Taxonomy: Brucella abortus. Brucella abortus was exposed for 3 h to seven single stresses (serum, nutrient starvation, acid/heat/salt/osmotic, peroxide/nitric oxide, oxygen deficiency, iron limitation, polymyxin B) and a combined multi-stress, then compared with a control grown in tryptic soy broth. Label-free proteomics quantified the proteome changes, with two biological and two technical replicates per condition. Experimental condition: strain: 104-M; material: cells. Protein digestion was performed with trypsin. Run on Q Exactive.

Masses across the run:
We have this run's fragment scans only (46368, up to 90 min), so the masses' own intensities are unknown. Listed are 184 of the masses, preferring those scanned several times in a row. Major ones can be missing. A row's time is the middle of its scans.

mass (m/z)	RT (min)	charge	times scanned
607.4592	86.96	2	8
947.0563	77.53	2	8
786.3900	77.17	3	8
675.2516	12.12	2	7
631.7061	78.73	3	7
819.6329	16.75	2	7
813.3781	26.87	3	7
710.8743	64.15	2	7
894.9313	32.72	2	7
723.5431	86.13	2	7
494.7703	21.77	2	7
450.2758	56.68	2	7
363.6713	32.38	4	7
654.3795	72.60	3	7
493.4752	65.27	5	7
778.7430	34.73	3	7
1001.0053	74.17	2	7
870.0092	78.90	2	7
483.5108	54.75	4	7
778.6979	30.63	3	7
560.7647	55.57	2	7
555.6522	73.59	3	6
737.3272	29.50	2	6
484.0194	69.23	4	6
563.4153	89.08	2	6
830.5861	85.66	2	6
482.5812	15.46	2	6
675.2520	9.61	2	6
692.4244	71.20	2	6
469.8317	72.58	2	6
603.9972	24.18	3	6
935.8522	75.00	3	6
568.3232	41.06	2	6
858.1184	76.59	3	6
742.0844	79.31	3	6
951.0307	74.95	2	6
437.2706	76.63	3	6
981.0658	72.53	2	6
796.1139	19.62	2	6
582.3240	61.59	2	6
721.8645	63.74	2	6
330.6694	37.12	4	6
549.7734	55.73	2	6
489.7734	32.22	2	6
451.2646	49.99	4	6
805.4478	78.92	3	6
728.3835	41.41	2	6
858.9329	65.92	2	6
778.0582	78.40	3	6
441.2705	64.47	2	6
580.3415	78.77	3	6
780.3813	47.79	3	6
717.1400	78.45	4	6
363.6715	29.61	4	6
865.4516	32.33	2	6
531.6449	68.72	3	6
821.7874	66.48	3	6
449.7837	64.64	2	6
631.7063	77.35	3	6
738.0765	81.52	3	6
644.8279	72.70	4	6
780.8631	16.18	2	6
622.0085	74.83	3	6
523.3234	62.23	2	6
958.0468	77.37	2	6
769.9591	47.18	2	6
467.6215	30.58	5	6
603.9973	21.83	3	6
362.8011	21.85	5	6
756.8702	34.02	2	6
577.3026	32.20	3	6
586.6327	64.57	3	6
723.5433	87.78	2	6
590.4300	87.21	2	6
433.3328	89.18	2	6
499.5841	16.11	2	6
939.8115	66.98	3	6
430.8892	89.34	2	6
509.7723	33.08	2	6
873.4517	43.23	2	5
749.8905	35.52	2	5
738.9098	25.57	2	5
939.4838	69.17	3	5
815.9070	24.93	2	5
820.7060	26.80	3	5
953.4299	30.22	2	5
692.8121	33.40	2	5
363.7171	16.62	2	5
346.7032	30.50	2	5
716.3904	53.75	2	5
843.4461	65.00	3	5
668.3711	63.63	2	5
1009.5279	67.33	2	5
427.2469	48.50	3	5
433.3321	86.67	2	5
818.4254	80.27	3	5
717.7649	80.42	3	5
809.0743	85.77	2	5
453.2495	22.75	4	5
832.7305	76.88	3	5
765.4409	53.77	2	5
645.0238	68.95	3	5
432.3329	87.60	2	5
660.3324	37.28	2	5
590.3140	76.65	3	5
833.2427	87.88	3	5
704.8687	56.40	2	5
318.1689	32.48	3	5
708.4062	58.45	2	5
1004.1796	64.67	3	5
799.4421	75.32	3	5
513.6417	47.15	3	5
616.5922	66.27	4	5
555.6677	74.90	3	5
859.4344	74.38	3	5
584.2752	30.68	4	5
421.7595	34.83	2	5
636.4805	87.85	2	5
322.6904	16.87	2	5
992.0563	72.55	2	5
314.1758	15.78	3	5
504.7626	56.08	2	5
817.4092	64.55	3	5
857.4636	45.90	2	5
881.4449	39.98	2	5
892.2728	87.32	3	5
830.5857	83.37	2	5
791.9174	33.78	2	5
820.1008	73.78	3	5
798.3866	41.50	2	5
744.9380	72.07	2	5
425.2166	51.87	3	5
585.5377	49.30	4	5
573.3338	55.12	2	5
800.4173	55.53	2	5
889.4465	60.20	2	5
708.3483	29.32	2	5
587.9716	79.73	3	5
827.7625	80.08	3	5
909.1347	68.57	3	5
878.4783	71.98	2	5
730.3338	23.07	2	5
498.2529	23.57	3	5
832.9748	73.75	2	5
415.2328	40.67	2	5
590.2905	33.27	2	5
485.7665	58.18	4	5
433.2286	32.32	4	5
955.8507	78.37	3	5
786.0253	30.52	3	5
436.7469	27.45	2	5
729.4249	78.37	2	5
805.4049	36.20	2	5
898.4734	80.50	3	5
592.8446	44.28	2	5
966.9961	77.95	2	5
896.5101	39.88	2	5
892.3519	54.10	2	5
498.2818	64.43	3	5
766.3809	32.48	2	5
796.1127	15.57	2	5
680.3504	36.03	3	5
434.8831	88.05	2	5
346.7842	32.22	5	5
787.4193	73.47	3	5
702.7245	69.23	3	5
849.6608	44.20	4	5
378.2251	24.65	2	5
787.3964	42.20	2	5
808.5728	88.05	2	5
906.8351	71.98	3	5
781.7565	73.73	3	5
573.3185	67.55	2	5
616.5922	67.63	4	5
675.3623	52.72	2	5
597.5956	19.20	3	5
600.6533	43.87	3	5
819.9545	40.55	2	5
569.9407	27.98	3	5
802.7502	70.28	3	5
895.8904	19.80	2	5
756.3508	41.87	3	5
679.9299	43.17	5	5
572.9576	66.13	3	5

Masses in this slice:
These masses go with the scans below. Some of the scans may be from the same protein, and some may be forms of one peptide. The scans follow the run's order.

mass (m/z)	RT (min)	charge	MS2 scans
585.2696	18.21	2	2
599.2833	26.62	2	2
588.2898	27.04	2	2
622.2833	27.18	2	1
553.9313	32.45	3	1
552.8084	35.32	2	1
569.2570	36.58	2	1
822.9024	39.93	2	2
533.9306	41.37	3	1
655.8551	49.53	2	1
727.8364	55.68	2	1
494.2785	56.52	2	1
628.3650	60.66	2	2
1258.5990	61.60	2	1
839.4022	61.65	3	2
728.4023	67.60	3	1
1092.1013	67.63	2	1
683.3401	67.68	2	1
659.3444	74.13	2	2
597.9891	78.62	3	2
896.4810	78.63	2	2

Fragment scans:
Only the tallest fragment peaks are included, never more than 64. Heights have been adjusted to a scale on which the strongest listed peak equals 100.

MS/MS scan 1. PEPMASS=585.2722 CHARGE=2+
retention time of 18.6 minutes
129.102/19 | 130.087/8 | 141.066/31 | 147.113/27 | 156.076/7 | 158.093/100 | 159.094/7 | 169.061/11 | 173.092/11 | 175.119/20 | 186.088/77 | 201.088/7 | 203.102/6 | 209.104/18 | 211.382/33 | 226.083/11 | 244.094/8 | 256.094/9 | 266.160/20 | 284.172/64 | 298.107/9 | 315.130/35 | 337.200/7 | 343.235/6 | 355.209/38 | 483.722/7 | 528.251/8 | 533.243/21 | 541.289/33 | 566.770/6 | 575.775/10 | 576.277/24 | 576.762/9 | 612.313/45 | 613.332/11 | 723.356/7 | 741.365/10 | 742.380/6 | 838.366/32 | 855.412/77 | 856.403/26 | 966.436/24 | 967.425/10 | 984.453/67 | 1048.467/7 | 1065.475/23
Peak annotations: y1 = 147.113, y2 = 284.172, y3 = 355.209, y4 = 541.289, y6 = 741.365, y7 = 855.412, y8 = 984.453, y9++ = 528.251, b2 = 186.088, b3 = 315.130, y1-H2O = 129.102, y1-NH3 = 130.087, y2-H2O = 266.160, y3-H2O = 337.200, y6-H2O = 723.356, y8-H2O = 966.436, y8-NH3 = 967.425, y8-H2O++ = 483.722, b2-NH3 = 169.061, b3-NH3 = 298.107, a2 = 158.093, p-NH3++ = 576.762, int(AE-CO) = 173.092, int(AE) = 201.088, int(AH) = 209.104, int(EN-H2O) = 226.083, int(EN) = 244.094, imm(W) = 159.094
Putative IDs: {"NAENEAWAHK": "99%"}

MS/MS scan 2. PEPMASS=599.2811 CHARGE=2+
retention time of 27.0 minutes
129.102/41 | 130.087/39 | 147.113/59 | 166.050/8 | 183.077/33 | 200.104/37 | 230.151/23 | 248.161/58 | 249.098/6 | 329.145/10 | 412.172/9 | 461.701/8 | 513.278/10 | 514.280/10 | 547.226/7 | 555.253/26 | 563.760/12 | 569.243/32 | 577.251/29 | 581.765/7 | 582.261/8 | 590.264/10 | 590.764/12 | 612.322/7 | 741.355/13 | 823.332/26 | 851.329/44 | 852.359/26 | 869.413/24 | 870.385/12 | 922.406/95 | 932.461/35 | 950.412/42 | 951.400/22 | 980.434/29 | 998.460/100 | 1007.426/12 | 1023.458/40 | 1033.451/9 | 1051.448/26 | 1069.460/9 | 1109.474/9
Peak annotations: y1 = 147.113, y2 = 248.161, y6 = 741.355, y7 = 869.413, y8 = 998.460, y9++ = 563.760, b2 = 200.104, b3 = 329.145, b7 = 851.329, b8 = 950.412, b9 = 1051.448, y1-H2O = 129.102, y1-NH3 = 130.087, y2-H2O = 230.151, y8-H2O = 980.434, y9-NH3 = 1109.474, y9-NH3++ = 555.253, b2-NH3 = 183.077, b9-H2O = 1033.451, a7 = 823.332, a8 = 922.406, a9 = 1023.458, p-NH3++ = 590.764
Putative IDs: {"AQEQEGWVTK and a sodium ion in place of a proton (+21.982 Da), position not fixed by the fragments": "90%"}

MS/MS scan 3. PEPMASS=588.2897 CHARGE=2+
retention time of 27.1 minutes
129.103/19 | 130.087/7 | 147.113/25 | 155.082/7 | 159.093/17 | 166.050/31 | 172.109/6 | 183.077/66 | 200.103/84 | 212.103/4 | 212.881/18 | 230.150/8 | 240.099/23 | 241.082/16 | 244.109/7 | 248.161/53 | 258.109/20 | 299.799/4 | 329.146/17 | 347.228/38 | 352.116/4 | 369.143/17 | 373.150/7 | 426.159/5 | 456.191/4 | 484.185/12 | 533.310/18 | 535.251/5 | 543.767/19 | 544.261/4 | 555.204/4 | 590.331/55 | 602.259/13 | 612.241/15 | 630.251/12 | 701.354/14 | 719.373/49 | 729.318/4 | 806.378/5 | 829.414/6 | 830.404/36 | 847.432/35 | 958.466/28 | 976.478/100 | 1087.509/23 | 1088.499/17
Relative to scan 2, this peptide measures about 21.98 Da lighter. The peaks in common include that scan's b2, b3, y1 and y2. Moved by the same mass: scan 2's y6 to 719.373, y7 to 847.432, y8 to 976.478.
Peak annotations: y1 = 147.113, y2 = 248.161, y3 = 347.228, y4 = 533.310, y5 = 590.331, y6 = 719.373, y7 = 847.432, y8 = 976.478, b2 = 200.103, b3 = 329.146, y1-H2O = 129.103, y1-NH3 = 130.087, y2-H2O = 230.150, y7-H2O = 829.414, y7-NH3 = 830.404, y8-H2O = 958.466, y9-NH3 = 1087.509, y9-H2O++ = 543.767, y9-NH3++ = 544.261, b2-NH3 = 183.077, a2 = 172.109, int(QE-H2O) = 240.099, int(GW) = 244.109, int(QE) = 258.109, int(EGW) = 373.150, imm(W) = 159.093
Putative IDs: {"AQEQEGWVTK": "99%"}

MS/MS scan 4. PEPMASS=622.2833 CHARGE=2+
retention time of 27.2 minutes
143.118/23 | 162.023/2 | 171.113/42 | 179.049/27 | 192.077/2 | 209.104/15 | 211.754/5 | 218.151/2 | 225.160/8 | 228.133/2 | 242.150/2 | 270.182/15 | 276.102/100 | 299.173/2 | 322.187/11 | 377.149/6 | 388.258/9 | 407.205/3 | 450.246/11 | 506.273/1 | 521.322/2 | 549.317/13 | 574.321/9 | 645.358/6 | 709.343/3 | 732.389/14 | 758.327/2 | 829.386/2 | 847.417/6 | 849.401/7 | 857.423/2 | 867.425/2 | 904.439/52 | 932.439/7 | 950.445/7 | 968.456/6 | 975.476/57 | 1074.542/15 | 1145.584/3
Peak annotations: y1 = 179.049, y2 = 276.102, y3 = 377.149, b2 = 209.104, b3 = 322.187, b4 = 450.246, b5 = 549.317, b6 = 709.343, b8 = 867.425, b9 = 968.456, b8-H2O = 849.401, b9-H2O = 950.445, a5 = 521.322, int(QV) = 228.133, int(IQ) = 242.150
Putative IDs: {"AHIQVC(+57.02)GTTPC(+57.02)": "99%"}

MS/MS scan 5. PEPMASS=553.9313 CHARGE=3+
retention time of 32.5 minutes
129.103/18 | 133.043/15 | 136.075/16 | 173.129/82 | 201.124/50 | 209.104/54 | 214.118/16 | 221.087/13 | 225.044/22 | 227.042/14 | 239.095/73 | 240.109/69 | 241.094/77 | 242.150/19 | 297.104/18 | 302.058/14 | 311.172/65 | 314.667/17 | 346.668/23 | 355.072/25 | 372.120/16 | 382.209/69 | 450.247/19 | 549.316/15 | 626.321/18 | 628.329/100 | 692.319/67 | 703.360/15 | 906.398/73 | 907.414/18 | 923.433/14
Compared with scan 4, the neutral mass is about 416.22 Da heavier. Recurring here: that scan's b2, b4 and b5. Moved by the same mass: scan 4's y2 to 692.319 (y5 here).
Peak annotations: y5 = 692.319, y5++ = 346.668, b2 = 209.104, b4 = 450.247, b5 = 549.316, y5-CH4SO = 628.329, y5-CH4SO++ = 314.667, imm(C(cam)) = 133.043
Putative IDs: {"AHIQVC(+57.02)GTTPC(+57.02)M(+15.99)LR": "90%"}

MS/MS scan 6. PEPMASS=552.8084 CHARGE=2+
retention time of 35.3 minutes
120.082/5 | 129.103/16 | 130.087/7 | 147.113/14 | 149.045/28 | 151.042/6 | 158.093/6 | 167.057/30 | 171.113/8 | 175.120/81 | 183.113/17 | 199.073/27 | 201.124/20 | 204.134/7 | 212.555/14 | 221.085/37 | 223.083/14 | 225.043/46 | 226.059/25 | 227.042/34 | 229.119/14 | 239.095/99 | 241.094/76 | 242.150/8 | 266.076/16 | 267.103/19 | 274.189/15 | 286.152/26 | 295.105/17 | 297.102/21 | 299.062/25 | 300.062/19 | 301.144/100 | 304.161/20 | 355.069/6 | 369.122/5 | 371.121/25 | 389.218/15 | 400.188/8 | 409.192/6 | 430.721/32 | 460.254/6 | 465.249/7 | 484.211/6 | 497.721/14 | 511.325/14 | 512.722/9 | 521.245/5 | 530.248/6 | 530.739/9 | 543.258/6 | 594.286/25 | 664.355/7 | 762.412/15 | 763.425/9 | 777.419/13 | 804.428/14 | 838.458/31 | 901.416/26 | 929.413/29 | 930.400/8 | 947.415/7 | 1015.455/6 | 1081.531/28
Peak annotations: y1 = 147.113, y2 = 204.134, y5 = 511.325, y7 = 777.419, y7++ = 389.218, b2 = 229.119, b4 = 465.249, b5 = 594.286, b7 = 804.428, y1-H2O = 129.103, y1-NH3 = 130.087, a2 = 201.124
Putative IDs: {"DLVHEPLPGK": "90%"}

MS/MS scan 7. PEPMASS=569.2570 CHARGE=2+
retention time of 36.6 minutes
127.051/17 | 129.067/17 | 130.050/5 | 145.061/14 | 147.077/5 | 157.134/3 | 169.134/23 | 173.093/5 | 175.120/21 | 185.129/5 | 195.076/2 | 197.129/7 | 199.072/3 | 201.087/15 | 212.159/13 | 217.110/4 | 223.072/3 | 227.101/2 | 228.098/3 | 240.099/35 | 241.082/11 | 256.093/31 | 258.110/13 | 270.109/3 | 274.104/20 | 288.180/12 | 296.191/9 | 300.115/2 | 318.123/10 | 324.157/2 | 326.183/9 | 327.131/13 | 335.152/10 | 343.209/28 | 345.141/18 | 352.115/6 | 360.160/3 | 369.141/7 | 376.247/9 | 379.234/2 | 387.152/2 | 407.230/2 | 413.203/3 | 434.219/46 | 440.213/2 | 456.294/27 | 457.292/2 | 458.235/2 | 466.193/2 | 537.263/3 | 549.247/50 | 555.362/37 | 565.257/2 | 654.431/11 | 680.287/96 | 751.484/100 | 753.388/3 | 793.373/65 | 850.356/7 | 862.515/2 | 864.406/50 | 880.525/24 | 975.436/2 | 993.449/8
Peak annotations: y1 = 175.120, y2 = 335.152, y3 = 434.219, y4 = 549.247, y5 = 680.287, y6 = 793.373, y7 = 864.406, y8 = 993.449, b2 = 145.061, b3 = 274.104, b4 = 345.141, y2-NH3 = 318.123, y8-H2O = 975.436, b2-H2O = 127.051, b3-H2O = 256.093, b4-H2O = 327.131, b5-H2O = 440.213, int(AL-CO) = 157.134, int(EA-CO) = 173.093, int(AL) = 185.129, int(EA) = 201.087, int(LMD) = 360.160
Putative IDs: {"GSEALMDVC(+57.02)R": "99%"}
Likely interfering peptide: EQEPVVLPAR [z=2] - b2 = 258.110, y3 = 343.209, b3 = 387.152, y4 = 456.294, y5 = 555.362, y6 = 654.431, y7 = 751.484, y8 = 880.525

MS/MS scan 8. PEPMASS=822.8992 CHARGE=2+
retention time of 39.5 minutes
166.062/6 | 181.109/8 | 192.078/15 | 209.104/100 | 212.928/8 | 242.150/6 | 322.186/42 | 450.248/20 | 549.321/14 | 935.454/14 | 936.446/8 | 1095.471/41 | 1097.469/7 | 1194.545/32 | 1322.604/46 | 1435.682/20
Peak annotations: y8 = 935.454, y9 = 1095.471, y10 = 1194.545, y11 = 1322.604, y12 = 1435.682, b2 = 209.104, b3 = 322.186, b4 = 450.248, b5 = 549.321, a2 = 181.109, int(IQ) = 242.150
Putative IDs: {"AHIQVC(+57.02)GTTPC(+57.02)MLR selected as M+1": "90%"}

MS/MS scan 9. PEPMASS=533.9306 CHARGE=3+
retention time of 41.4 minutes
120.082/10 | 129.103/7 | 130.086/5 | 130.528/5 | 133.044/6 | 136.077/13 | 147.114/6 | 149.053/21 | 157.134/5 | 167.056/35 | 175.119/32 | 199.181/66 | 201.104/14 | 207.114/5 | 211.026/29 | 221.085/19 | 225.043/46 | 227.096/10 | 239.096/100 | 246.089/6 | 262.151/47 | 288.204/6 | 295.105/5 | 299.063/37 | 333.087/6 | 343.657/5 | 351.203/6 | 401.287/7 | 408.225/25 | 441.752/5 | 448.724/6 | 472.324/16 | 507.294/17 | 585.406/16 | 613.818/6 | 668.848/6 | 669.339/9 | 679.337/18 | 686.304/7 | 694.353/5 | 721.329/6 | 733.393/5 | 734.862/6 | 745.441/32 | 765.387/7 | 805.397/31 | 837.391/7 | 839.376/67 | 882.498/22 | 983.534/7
Peak annotations: y1 = 175.119, y2 = 288.204, y3 = 401.287, y4 = 472.324, y5 = 585.406, y6 = 745.441, y7 = 882.498, y7++ = 441.752, y8 = 983.534, y10++ = 613.818, y12++ = 734.862, b2 = 246.089, y11-H2O++ = 668.848, y11-NH3++ = 669.339, imm(C(cam)) = 133.044
Putative IDs: {"MNQNETHC(+57.02)LALLR": "99%"}
Likely interfering peptide: LIC(+57.02)GDVGFGK [z=2] - y1 = 147.114, y3 = 351.203, y4 = 408.225, y5 = 507.294, y7 = 679.337, y8 = 839.376

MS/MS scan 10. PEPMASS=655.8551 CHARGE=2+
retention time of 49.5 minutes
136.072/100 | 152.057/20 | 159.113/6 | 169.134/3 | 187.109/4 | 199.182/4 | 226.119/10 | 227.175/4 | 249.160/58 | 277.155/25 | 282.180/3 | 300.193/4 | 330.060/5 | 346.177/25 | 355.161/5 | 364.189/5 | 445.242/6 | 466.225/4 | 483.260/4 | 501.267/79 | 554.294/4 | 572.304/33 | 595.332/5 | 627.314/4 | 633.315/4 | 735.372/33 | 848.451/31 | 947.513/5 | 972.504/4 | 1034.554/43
Peak annotations: y4 = 501.267, y5 = 572.304, y6 = 735.372, y7 = 848.451, y8 = 947.513, y9 = 1034.554, b2 = 277.155, b3 = 364.189, y4-H2O = 483.260, y5-H2O = 554.294, b3-H2O = 346.177, b4-H2O = 445.242, a2 = 249.160, int(SV-CO) = 159.113, int(SV) = 187.109, int(PQ) = 226.119, int(LSV-H2O) = 282.180, int(LSV) = 300.193, int(PQE) = 355.161
Putative IDs: {"YLSVLYAPQEK": "99%"}

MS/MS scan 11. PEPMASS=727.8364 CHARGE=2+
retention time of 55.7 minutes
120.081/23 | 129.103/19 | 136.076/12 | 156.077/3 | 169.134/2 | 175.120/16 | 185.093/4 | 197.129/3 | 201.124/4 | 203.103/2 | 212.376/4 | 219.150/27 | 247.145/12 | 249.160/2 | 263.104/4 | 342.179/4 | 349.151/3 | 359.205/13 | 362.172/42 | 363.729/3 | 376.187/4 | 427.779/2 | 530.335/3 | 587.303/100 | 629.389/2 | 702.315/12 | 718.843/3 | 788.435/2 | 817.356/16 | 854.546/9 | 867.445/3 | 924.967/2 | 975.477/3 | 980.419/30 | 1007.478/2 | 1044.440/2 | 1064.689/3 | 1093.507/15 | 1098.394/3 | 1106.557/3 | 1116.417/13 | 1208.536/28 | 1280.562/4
Peak annotations: y1 = 175.120, y3 = 359.205, y5 = 587.303, y7 = 817.356, y8 = 980.419, y9 = 1093.507, y10 = 1208.536, b2 = 247.145, b3 = 362.172, b11 = 1280.562, y3-NH3 = 342.179, a2 = 219.150, p-H2O++ = 718.843, int(PS) = 185.093, int(FD) = 263.104, int(FDL) = 376.187, imm(F) = 120.081, imm(Y) = 136.076
Putative IDs: {"VFDLYDDPMPSR": "99%"}

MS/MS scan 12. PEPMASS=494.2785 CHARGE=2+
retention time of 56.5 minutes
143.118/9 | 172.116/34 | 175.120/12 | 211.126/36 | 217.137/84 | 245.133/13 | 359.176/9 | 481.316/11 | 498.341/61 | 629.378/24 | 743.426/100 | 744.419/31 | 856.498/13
Peak annotations: y1 = 175.120, y4 = 498.341, y5 = 629.378, y6 = 743.426, b2 = 245.133, b3 = 359.176, y4-NH3 = 481.316, a2 = 217.137
Putative IDs: {"MLNMPLIR": "99%"}

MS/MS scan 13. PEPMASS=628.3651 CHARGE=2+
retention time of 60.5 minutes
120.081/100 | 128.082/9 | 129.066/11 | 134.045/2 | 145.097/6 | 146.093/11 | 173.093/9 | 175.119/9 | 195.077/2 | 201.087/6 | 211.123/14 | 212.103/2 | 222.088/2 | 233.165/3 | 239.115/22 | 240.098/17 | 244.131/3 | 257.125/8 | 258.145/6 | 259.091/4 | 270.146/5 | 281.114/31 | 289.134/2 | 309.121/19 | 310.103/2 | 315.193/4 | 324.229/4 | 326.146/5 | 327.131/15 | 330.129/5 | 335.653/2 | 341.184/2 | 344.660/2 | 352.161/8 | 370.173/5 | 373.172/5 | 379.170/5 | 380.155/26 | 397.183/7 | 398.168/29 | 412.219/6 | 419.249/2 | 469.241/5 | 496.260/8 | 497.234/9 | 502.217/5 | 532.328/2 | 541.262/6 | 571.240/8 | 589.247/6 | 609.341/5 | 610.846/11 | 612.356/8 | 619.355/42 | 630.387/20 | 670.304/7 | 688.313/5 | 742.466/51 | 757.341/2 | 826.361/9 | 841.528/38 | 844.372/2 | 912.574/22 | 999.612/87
Peak annotations: y1 = 175.119, y3 = 419.249, y4 = 532.328, y5++ = 315.193, y6 = 742.466, y7 = 841.528, y8 = 912.574, y9 = 999.612, b2 = 257.125, y2-NH3 = 289.134, y5-NH3 = 612.356, b2-H2O = 239.115, b2-NH3 = 240.098, b3-H2O = 326.146, b3-NH3 = 327.131, b4-H2O = 397.183, b4-NH3 = 398.168, b5-H2O = 496.260, b5-NH3 = 497.234, b6-H2O = 609.341, p-H2O++ = 619.355, int(SAV) = 258.145, int(IPL) = 324.229
Putative IDs: {"QQSAVIPLLMR": "99%"}

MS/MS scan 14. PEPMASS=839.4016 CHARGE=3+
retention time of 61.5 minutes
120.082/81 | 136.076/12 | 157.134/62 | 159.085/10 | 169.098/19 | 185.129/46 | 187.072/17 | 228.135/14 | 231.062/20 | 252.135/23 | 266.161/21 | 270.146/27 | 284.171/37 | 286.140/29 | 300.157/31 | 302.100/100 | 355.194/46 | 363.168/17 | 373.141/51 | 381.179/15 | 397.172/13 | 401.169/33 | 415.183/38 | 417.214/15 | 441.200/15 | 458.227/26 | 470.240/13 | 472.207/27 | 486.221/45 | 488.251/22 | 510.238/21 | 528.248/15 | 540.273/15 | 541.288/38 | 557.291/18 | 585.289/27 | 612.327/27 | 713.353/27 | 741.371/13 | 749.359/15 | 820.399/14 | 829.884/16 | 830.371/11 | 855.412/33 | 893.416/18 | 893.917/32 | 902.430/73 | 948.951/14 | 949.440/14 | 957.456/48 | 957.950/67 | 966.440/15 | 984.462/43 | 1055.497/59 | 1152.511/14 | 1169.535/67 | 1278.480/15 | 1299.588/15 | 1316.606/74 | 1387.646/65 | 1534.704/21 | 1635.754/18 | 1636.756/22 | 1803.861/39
Compared with scan 1, the neutral mass is about 1346.65 Da heavier. Recurring here: that scan's y2, y4, y6, y7, y8 and y9++.
Peak annotations: y2 = 284.171, y4 = 541.288, y5 = 612.327, y6 = 741.371, y7 = 855.412, y8 = 984.462, y9 = 1055.497, y9++ = 528.248, y10 = 1169.535, y11 = 1316.606, y12 = 1387.646, y13 = 1534.704, y14 = 1635.754, y16 = 1803.861, y16++ = 902.430, b2 = 185.129, b3 = 300.157, b4 = 415.183, b5 = 486.221, b6 = 585.289, b7 = 713.353, y2-H2O = 266.161, y10-NH3 = 1152.511, y11-NH3 = 1299.588, y16-H2O++ = 893.416, y16-NH3++ = 893.917, y17-H2O++ = 957.456, y17-NH3++ = 957.950, b4-H2O = 397.172, a2 = 157.134, a5 = 458.227, a6 = 557.291, int(PA) = 169.098, int(AD) = 187.072, int(VQ) = 228.135, int(DD) = 231.062, int(PAT-H2O) = 252.135, int(PAT) = 270.146, int(DAV) = 286.140, int(ADD) = 302.100, int(DDAV) = 401.169, int(PATF) = 417.214, int(PATFA) = 488.251, imm(F) = 120.082, y14 13C = 1636.756
Putative IDs: {"LADDAVQPATFAFNAENEAWAHK": "99%"}

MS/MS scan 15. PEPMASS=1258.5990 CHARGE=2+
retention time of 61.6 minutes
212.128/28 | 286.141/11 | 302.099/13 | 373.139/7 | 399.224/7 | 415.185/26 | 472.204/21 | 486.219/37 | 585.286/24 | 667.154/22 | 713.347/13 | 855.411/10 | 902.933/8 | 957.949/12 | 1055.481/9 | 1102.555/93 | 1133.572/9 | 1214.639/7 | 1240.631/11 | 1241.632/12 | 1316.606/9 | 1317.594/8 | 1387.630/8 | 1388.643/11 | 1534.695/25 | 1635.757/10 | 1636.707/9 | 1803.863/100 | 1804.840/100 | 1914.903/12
The same neutral mass as scan 14, in a different charge state and at about the same time. The peaks in common include scan 14's b7, y7, y9, y11, y12, y13, y14 and y16.
Peak annotations: y7 = 855.411, y9 = 1055.481, y11 = 1316.606, y12 = 1387.630, y13 = 1534.695, y14 = 1635.757, y16 = 1803.863, b4 = 415.185, b5 = 486.219, b6 = 585.286, b7 = 713.347, y17-NH3 = 1914.903, y17-NH3++ = 957.949, int(DAV) = 286.141, int(ADD) = 302.099, int(ENE) = 373.139, y12 13C = 1388.643
Putative IDs: {"LADDAVQPATFAFNAENEAWAHK": "90%"}

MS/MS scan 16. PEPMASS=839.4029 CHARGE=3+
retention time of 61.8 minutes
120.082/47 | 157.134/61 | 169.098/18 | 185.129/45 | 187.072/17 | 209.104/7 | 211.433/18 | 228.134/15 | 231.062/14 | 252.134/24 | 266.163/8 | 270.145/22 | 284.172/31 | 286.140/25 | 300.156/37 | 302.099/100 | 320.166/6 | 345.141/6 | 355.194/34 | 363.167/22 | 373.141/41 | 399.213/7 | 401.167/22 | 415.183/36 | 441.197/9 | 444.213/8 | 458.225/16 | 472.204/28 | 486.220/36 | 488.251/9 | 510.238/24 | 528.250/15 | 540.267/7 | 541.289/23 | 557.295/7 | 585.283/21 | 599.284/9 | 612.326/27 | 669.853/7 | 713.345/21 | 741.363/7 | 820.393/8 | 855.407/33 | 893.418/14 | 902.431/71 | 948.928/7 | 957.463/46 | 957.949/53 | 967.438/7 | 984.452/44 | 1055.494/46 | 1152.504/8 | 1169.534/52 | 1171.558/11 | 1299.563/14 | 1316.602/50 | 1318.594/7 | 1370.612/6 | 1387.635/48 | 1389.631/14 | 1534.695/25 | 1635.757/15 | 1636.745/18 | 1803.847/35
Same neutral mass as scan 15, in a different charge state and at about the same time. Recurring here: scan 15's b7, y7, y9, y11, y12, y13, y14 and y16.
Peak annotations: y2 = 284.172, y4 = 541.289, y5 = 612.326, y6 = 741.363, y7 = 855.407, y8 = 984.452, y9 = 1055.494, y9++ = 528.250, y10 = 1169.534, y11 = 1316.602, y12 = 1387.635, y13 = 1534.695, y14 = 1635.757, y16 = 1803.847, y16++ = 902.431, b2 = 185.129, b3 = 300.156, b4 = 415.183, b5 = 486.220, b6 = 585.283, b7 = 713.345, y2-H2O = 266.163, y8-NH3 = 967.438, y10-NH3 = 1152.504, y11-NH3 = 1299.563, y12-NH3 = 1370.612, y16-H2O++ = 893.418, y17-H2O++ = 957.463, y17-NH3++ = 957.949, a2 = 157.134, a5 = 458.225, a6 = 557.295, int(PA) = 169.098, int(AD) = 187.072, int(AH) = 209.104, int(VQ) = 228.134, int(DD) = 231.062, int(PAT-H2O) = 252.134, int(PAT) = 270.145, int(DAV) = 286.140, int(ADD) = 302.099, int(DDAV) = 401.167, int(PATFA) = 488.251, imm(F) = 120.082
Putative IDs: {"LADDAVQPATFAFNAENEAWAHK": "99%"}

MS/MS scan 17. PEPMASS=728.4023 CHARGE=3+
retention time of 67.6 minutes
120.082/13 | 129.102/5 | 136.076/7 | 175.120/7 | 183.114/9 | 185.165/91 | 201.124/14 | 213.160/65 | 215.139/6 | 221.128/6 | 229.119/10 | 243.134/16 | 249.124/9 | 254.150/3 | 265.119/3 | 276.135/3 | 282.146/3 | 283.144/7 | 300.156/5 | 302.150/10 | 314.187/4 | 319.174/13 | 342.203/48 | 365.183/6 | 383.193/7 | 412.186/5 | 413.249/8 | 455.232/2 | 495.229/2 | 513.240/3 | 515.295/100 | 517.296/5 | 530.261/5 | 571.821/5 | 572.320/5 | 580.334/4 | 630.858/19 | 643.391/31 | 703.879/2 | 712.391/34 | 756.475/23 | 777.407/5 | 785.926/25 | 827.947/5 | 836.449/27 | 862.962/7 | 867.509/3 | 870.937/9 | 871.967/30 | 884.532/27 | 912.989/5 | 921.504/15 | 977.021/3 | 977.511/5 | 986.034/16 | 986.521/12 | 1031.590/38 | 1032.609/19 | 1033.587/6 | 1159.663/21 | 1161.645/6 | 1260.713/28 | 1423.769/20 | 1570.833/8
Peak annotations: y1 = 175.120, y3 = 319.174, y5 = 515.295, y6 = 643.391, y7 = 756.475, y8 = 884.532, y10 = 1159.663, y10++ = 580.334, y11 = 1260.713, y11++ = 630.858, y12 = 1423.769, y12++ = 712.391, y13 = 1570.833, y13++ = 785.926, y14++ = 836.449, y15++ = 871.967, y16++ = 921.504, y17++ = 986.034, b2 = 213.160, b3 = 342.203, y3-NH3 = 302.150, y8-NH3 = 867.509, y10-NH3++ = 571.821, y12-NH3++ = 703.879, y13-NH3++ = 777.407, y15-H2O++ = 862.962, y16-NH3++ = 912.989, y17-H2O++ = 977.021, y17-NH3++ = 977.511, a2 = 185.165, int(EV-CO) = 201.124, int(LE-CO) = 215.139, int(TF-CO) = 221.128, int(EV) = 229.119, int(LE) = 243.134, int(TF) = 249.124, int(PVG) = 254.150, int(YT) = 265.119, int(QF) = 276.135, int(EVA-H2O) = 282.146, int(EVA) = 300.156, int(TFY) = 412.186, int(TFYT) = 513.240, imm(F) = 120.082, imm(Y) = 136.076, y10-NH3++ 13C = 572.320
Putative IDs: {"VLEVATFYTQFQLKPVGSR": "99%"}

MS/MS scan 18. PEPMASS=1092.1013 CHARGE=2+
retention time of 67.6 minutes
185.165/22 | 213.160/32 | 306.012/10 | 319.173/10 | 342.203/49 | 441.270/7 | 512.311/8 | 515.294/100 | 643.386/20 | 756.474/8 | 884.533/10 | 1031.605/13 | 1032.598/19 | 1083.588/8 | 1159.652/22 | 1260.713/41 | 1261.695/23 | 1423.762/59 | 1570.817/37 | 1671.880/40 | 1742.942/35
The same neutral mass as scan 17, at another charge and at about the same time. Shared peaks include scan 17's y5, y6, y7, y8, y10, y11, y12 and y13.
Peak annotations: y3 = 319.173, y5 = 515.294, y6 = 643.386, y7 = 756.474, y8 = 884.533, y9 = 1031.605, y10 = 1159.652, y11 = 1260.713, y12 = 1423.762, y13 = 1570.817, y14 = 1671.880, y15 = 1742.942, b2 = 213.160, b3 = 342.203, b4 = 441.270, b5 = 512.311, a2 = 185.165, p-NH3++ = 1083.588
Putative IDs: {"VLEVATFYTQFQLKPVGSR": "99%"}

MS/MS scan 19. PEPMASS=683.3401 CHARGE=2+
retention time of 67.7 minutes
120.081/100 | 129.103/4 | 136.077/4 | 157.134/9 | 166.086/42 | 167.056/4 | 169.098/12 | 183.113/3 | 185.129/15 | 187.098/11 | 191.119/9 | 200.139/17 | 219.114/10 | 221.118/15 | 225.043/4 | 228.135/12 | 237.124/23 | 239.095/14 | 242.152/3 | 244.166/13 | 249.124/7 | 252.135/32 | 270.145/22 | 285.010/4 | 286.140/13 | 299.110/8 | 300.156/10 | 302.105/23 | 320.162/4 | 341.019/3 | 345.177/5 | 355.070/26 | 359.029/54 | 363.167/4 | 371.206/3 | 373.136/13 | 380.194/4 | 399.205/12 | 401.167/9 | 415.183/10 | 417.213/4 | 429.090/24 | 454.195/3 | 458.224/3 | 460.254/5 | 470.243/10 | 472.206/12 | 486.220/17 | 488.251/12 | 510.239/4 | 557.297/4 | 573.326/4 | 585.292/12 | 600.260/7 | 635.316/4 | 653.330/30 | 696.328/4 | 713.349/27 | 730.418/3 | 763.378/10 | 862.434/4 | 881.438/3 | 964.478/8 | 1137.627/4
Compared with scan 14, this peptide measures about 1150.52 Da lighter. Shared peaks include scan 14's b2, b3, b4, b5, b6 and b7. Shifted by that mass: scan 14's y11 to 166.086 (y1 here), y12 to 237.124 (y2 here), y16 to 653.330 (y6 here).
Peak annotations: y1 = 166.086, y2 = 237.124, y6 = 653.330, b2 = 185.129, b3 = 300.156, b4 = 415.183, b5 = 486.220, b6 = 585.292, b7 = 713.349, b9 = 881.438, y2-H2O = 219.114, y6-H2O = 635.316, y7-H2O = 763.378, b10-H2O = 964.478, a2 = 157.134, a5 = 458.224, a6 = 557.297, int(PA) = 169.098, int(VQ-CO) = 200.139, int(VQ) = 228.135, int(TF) = 249.124, int(PAT-H2O) = 252.135, int(PAT) = 270.145, int(DAV) = 286.140, int(ATF) = 320.162, int(ADDA) = 373.136, int(DDAV) = 401.167, int(PATF) = 417.213, int(PATFA) = 488.251, imm(F) = 120.081
Putative IDs: {"LADDAVQPATFAF": "99%"}

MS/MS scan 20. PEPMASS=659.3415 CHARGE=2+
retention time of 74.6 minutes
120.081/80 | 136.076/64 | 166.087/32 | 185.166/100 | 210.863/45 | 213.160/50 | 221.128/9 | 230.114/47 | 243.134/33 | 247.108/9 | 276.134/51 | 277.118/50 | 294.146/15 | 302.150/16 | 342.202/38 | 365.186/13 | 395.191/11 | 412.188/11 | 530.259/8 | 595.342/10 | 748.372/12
Against scan 17, the neutral mass is about 865.52 Da lighter. Shared peaks include that scan's b2 and b3. Shifted by that mass: scan 17's y10 to 294.146 (y2 here), y11 to 395.191 (y3 here).
Peak annotations: y1 = 166.087, y2 = 294.146, y3 = 395.191, b2 = 213.160, b3 = 342.202, y2-H2O = 276.134, y2-NH3 = 277.118, b6-H2O = 595.342, a2 = 185.166, int(TQ) = 230.114, int(LE) = 243.134, int(TFY) = 412.188, imm(F) = 120.081, imm(Y) = 136.076
Putative IDs: {"VLEVATFYTQF": "99%"}

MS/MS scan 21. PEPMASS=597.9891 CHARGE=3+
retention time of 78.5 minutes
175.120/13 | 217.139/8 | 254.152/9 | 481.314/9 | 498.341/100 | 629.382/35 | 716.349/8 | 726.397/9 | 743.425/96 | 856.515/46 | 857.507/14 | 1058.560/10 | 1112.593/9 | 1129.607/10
Against scan 12, this peptide measures about 804.40 Da heavier. The peaks in common include that scan's y1, y4, y5 and y6.
Peak annotations: y1 = 175.120, y4 = 498.341, y5 = 629.382, y6 = 743.425, y7 = 856.515, y4-NH3 = 481.314, y6-NH3 = 726.397, y10-NH3 = 1112.593, b3-H2O = 254.152
Putative IDs: {"ASIEYVAAMLNMPLIR": "90%"}

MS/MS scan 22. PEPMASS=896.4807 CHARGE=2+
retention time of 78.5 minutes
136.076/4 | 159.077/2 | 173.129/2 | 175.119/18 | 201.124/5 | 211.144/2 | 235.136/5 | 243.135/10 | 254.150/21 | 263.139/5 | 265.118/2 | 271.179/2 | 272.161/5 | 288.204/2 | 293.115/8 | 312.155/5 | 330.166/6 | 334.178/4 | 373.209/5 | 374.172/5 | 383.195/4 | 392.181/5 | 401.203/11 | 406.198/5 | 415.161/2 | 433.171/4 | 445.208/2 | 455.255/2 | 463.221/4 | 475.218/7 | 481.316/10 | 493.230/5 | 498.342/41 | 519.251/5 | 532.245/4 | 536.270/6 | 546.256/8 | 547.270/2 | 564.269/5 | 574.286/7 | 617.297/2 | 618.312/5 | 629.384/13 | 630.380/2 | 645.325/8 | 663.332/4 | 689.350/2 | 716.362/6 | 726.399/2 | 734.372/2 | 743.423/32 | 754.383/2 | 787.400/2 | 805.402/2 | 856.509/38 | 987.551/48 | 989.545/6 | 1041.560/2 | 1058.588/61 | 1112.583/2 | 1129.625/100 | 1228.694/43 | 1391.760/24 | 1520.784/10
Same neutral mass as scan 21, in a different charge state and at about the same time. The peaks in common include that scan's y1, y4, y5, y6 and y7.
Peak annotations: y1 = 175.119, y2 = 288.204, y4 = 498.342, y5 = 629.384, y6 = 743.423, y7 = 856.509, y8 = 987.551, y9 = 1058.588, y10 = 1129.625, y11 = 1228.694, y12 = 1391.760, y13 = 1520.784, b2 = 159.077, b3 = 272.161, b4 = 401.203, b5 = 564.269, b6 = 663.332, b7 = 734.372, b8 = 805.402, y2-NH3 = 271.179, y4-NH3 = 481.316, y6-NH3 = 726.399, y9-NH3 = 1041.560, b3-H2O = 254.150, b4-H2O = 383.195, b5-H2O = 546.256, b6-H2O = 645.325, b7-H2O = 716.362, b8-H2O = 787.400, a4 = 373.209, a5 = 536.270, int(SI-CO) = 173.129, int(SI) = 201.124, int(PL) = 211.144, int(IE) = 243.135, int(YV) = 263.139, int(EY-CO) = 265.118, int(EY) = 293.115, int(SIE-H2O) = 312.155, int(SIE) = 330.166, int(YVA) = 334.178, int(EYV-H2O) = 374.172, int(EYV) = 392.181, int(IEY) = 406.198, int(EYVA) = 463.221, int(SIEY) = 493.230, imm(Y) = 136.076
Putative IDs: {"ASIEYVAAMLNMPLIR": "99%"}

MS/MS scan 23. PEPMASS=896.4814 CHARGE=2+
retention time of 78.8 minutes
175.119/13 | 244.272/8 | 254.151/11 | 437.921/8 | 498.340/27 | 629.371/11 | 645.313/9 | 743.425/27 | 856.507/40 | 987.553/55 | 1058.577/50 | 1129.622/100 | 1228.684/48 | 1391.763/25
Same precursor as scan 22 and at about the same time. Shared peaks include that scan's y5, y6, y7, y8, y9, y10, y11 and y12.
Peak annotations: y1 = 175.119, y4 = 498.340, y5 = 629.371, y6 = 743.425, y7 = 856.507, y8 = 987.553, y9 = 1058.577, y10 = 1129.622, y11 = 1228.684, y12 = 1391.763, b3-H2O = 254.151, b6-H2O = 645.313
Putative IDs: {"ASIEYVAAMLNMPLIR": "99%"}

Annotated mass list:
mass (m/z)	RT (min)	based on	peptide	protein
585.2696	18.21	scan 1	NAENEAWAHK	nuoE
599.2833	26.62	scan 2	AQEQEGWVTK with a sodium ion in place of a proton (+21.982 Da) (unlocalised)	nuoE
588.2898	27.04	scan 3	AQEQEGWVTK	nuoE
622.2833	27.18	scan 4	AHIQVC(+57.02)GTTPC(+57.02)	nuoE
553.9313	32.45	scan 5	AHIQVC(+57.02)GTTPC(+57.02)M(+15.99)LR	nuoE
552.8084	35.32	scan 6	DLVHEPLPGK	Phytoene synthase (Q57DL4)
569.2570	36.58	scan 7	GSEALMDVC(+57.02)R	nuoE
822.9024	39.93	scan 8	AHIQVC(+57.02)GTTPC(+57.02)MLR selected as M+1	nuoE
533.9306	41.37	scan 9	MNQNETHC(+57.02)LALLR	Phytoene synthase (Q57DL4)
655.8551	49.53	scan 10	YLSVLYAPQEK	Phytoene synthase (Q57DL4)
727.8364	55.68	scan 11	VFDLYDDPMPSR	Phytoene synthase (Q57DL4)
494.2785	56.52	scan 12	MLNMPLIR	nuoE
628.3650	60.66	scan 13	QQSAVIPLLMR	nuoE
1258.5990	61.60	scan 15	LADDAVQPATFAFNAENEAWAHK	nuoE
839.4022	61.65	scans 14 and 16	LADDAVQPATFAFNAENEAWAHK	nuoE
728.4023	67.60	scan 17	VLEVATFYTQFQLKPVGSR	nuoE
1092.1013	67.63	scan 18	VLEVATFYTQFQLKPVGSR	nuoE
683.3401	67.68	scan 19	LADDAVQPATFAF	nuoE
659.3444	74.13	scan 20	VLEVATFYTQF	nuoE
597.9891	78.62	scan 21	ASIEYVAAMLNMPLIR	nuoE
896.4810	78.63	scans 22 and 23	ASIEYVAAMLNMPLIR	nuoE

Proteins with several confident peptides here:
- Scans 1, 2, 3, 4, 5, 7, 8, 12, 13, 14, 15, 16, 17, 18, 19, 20, 21, 22 and 23: 12 peptides of NuoE, NADH dehydrogenase I, E subunit (nuoE, Q57DU7). These scans cover residues 6-28 and 38-117 of its 237 residues.
- Scans 6, 9, 10 and 11: 4 peptides of Phytoene synthase (BruAb1_0905, Q57DL4). These scans cover residues 1-13, 20-30, 49-58 and 107-118 of its 277 residues.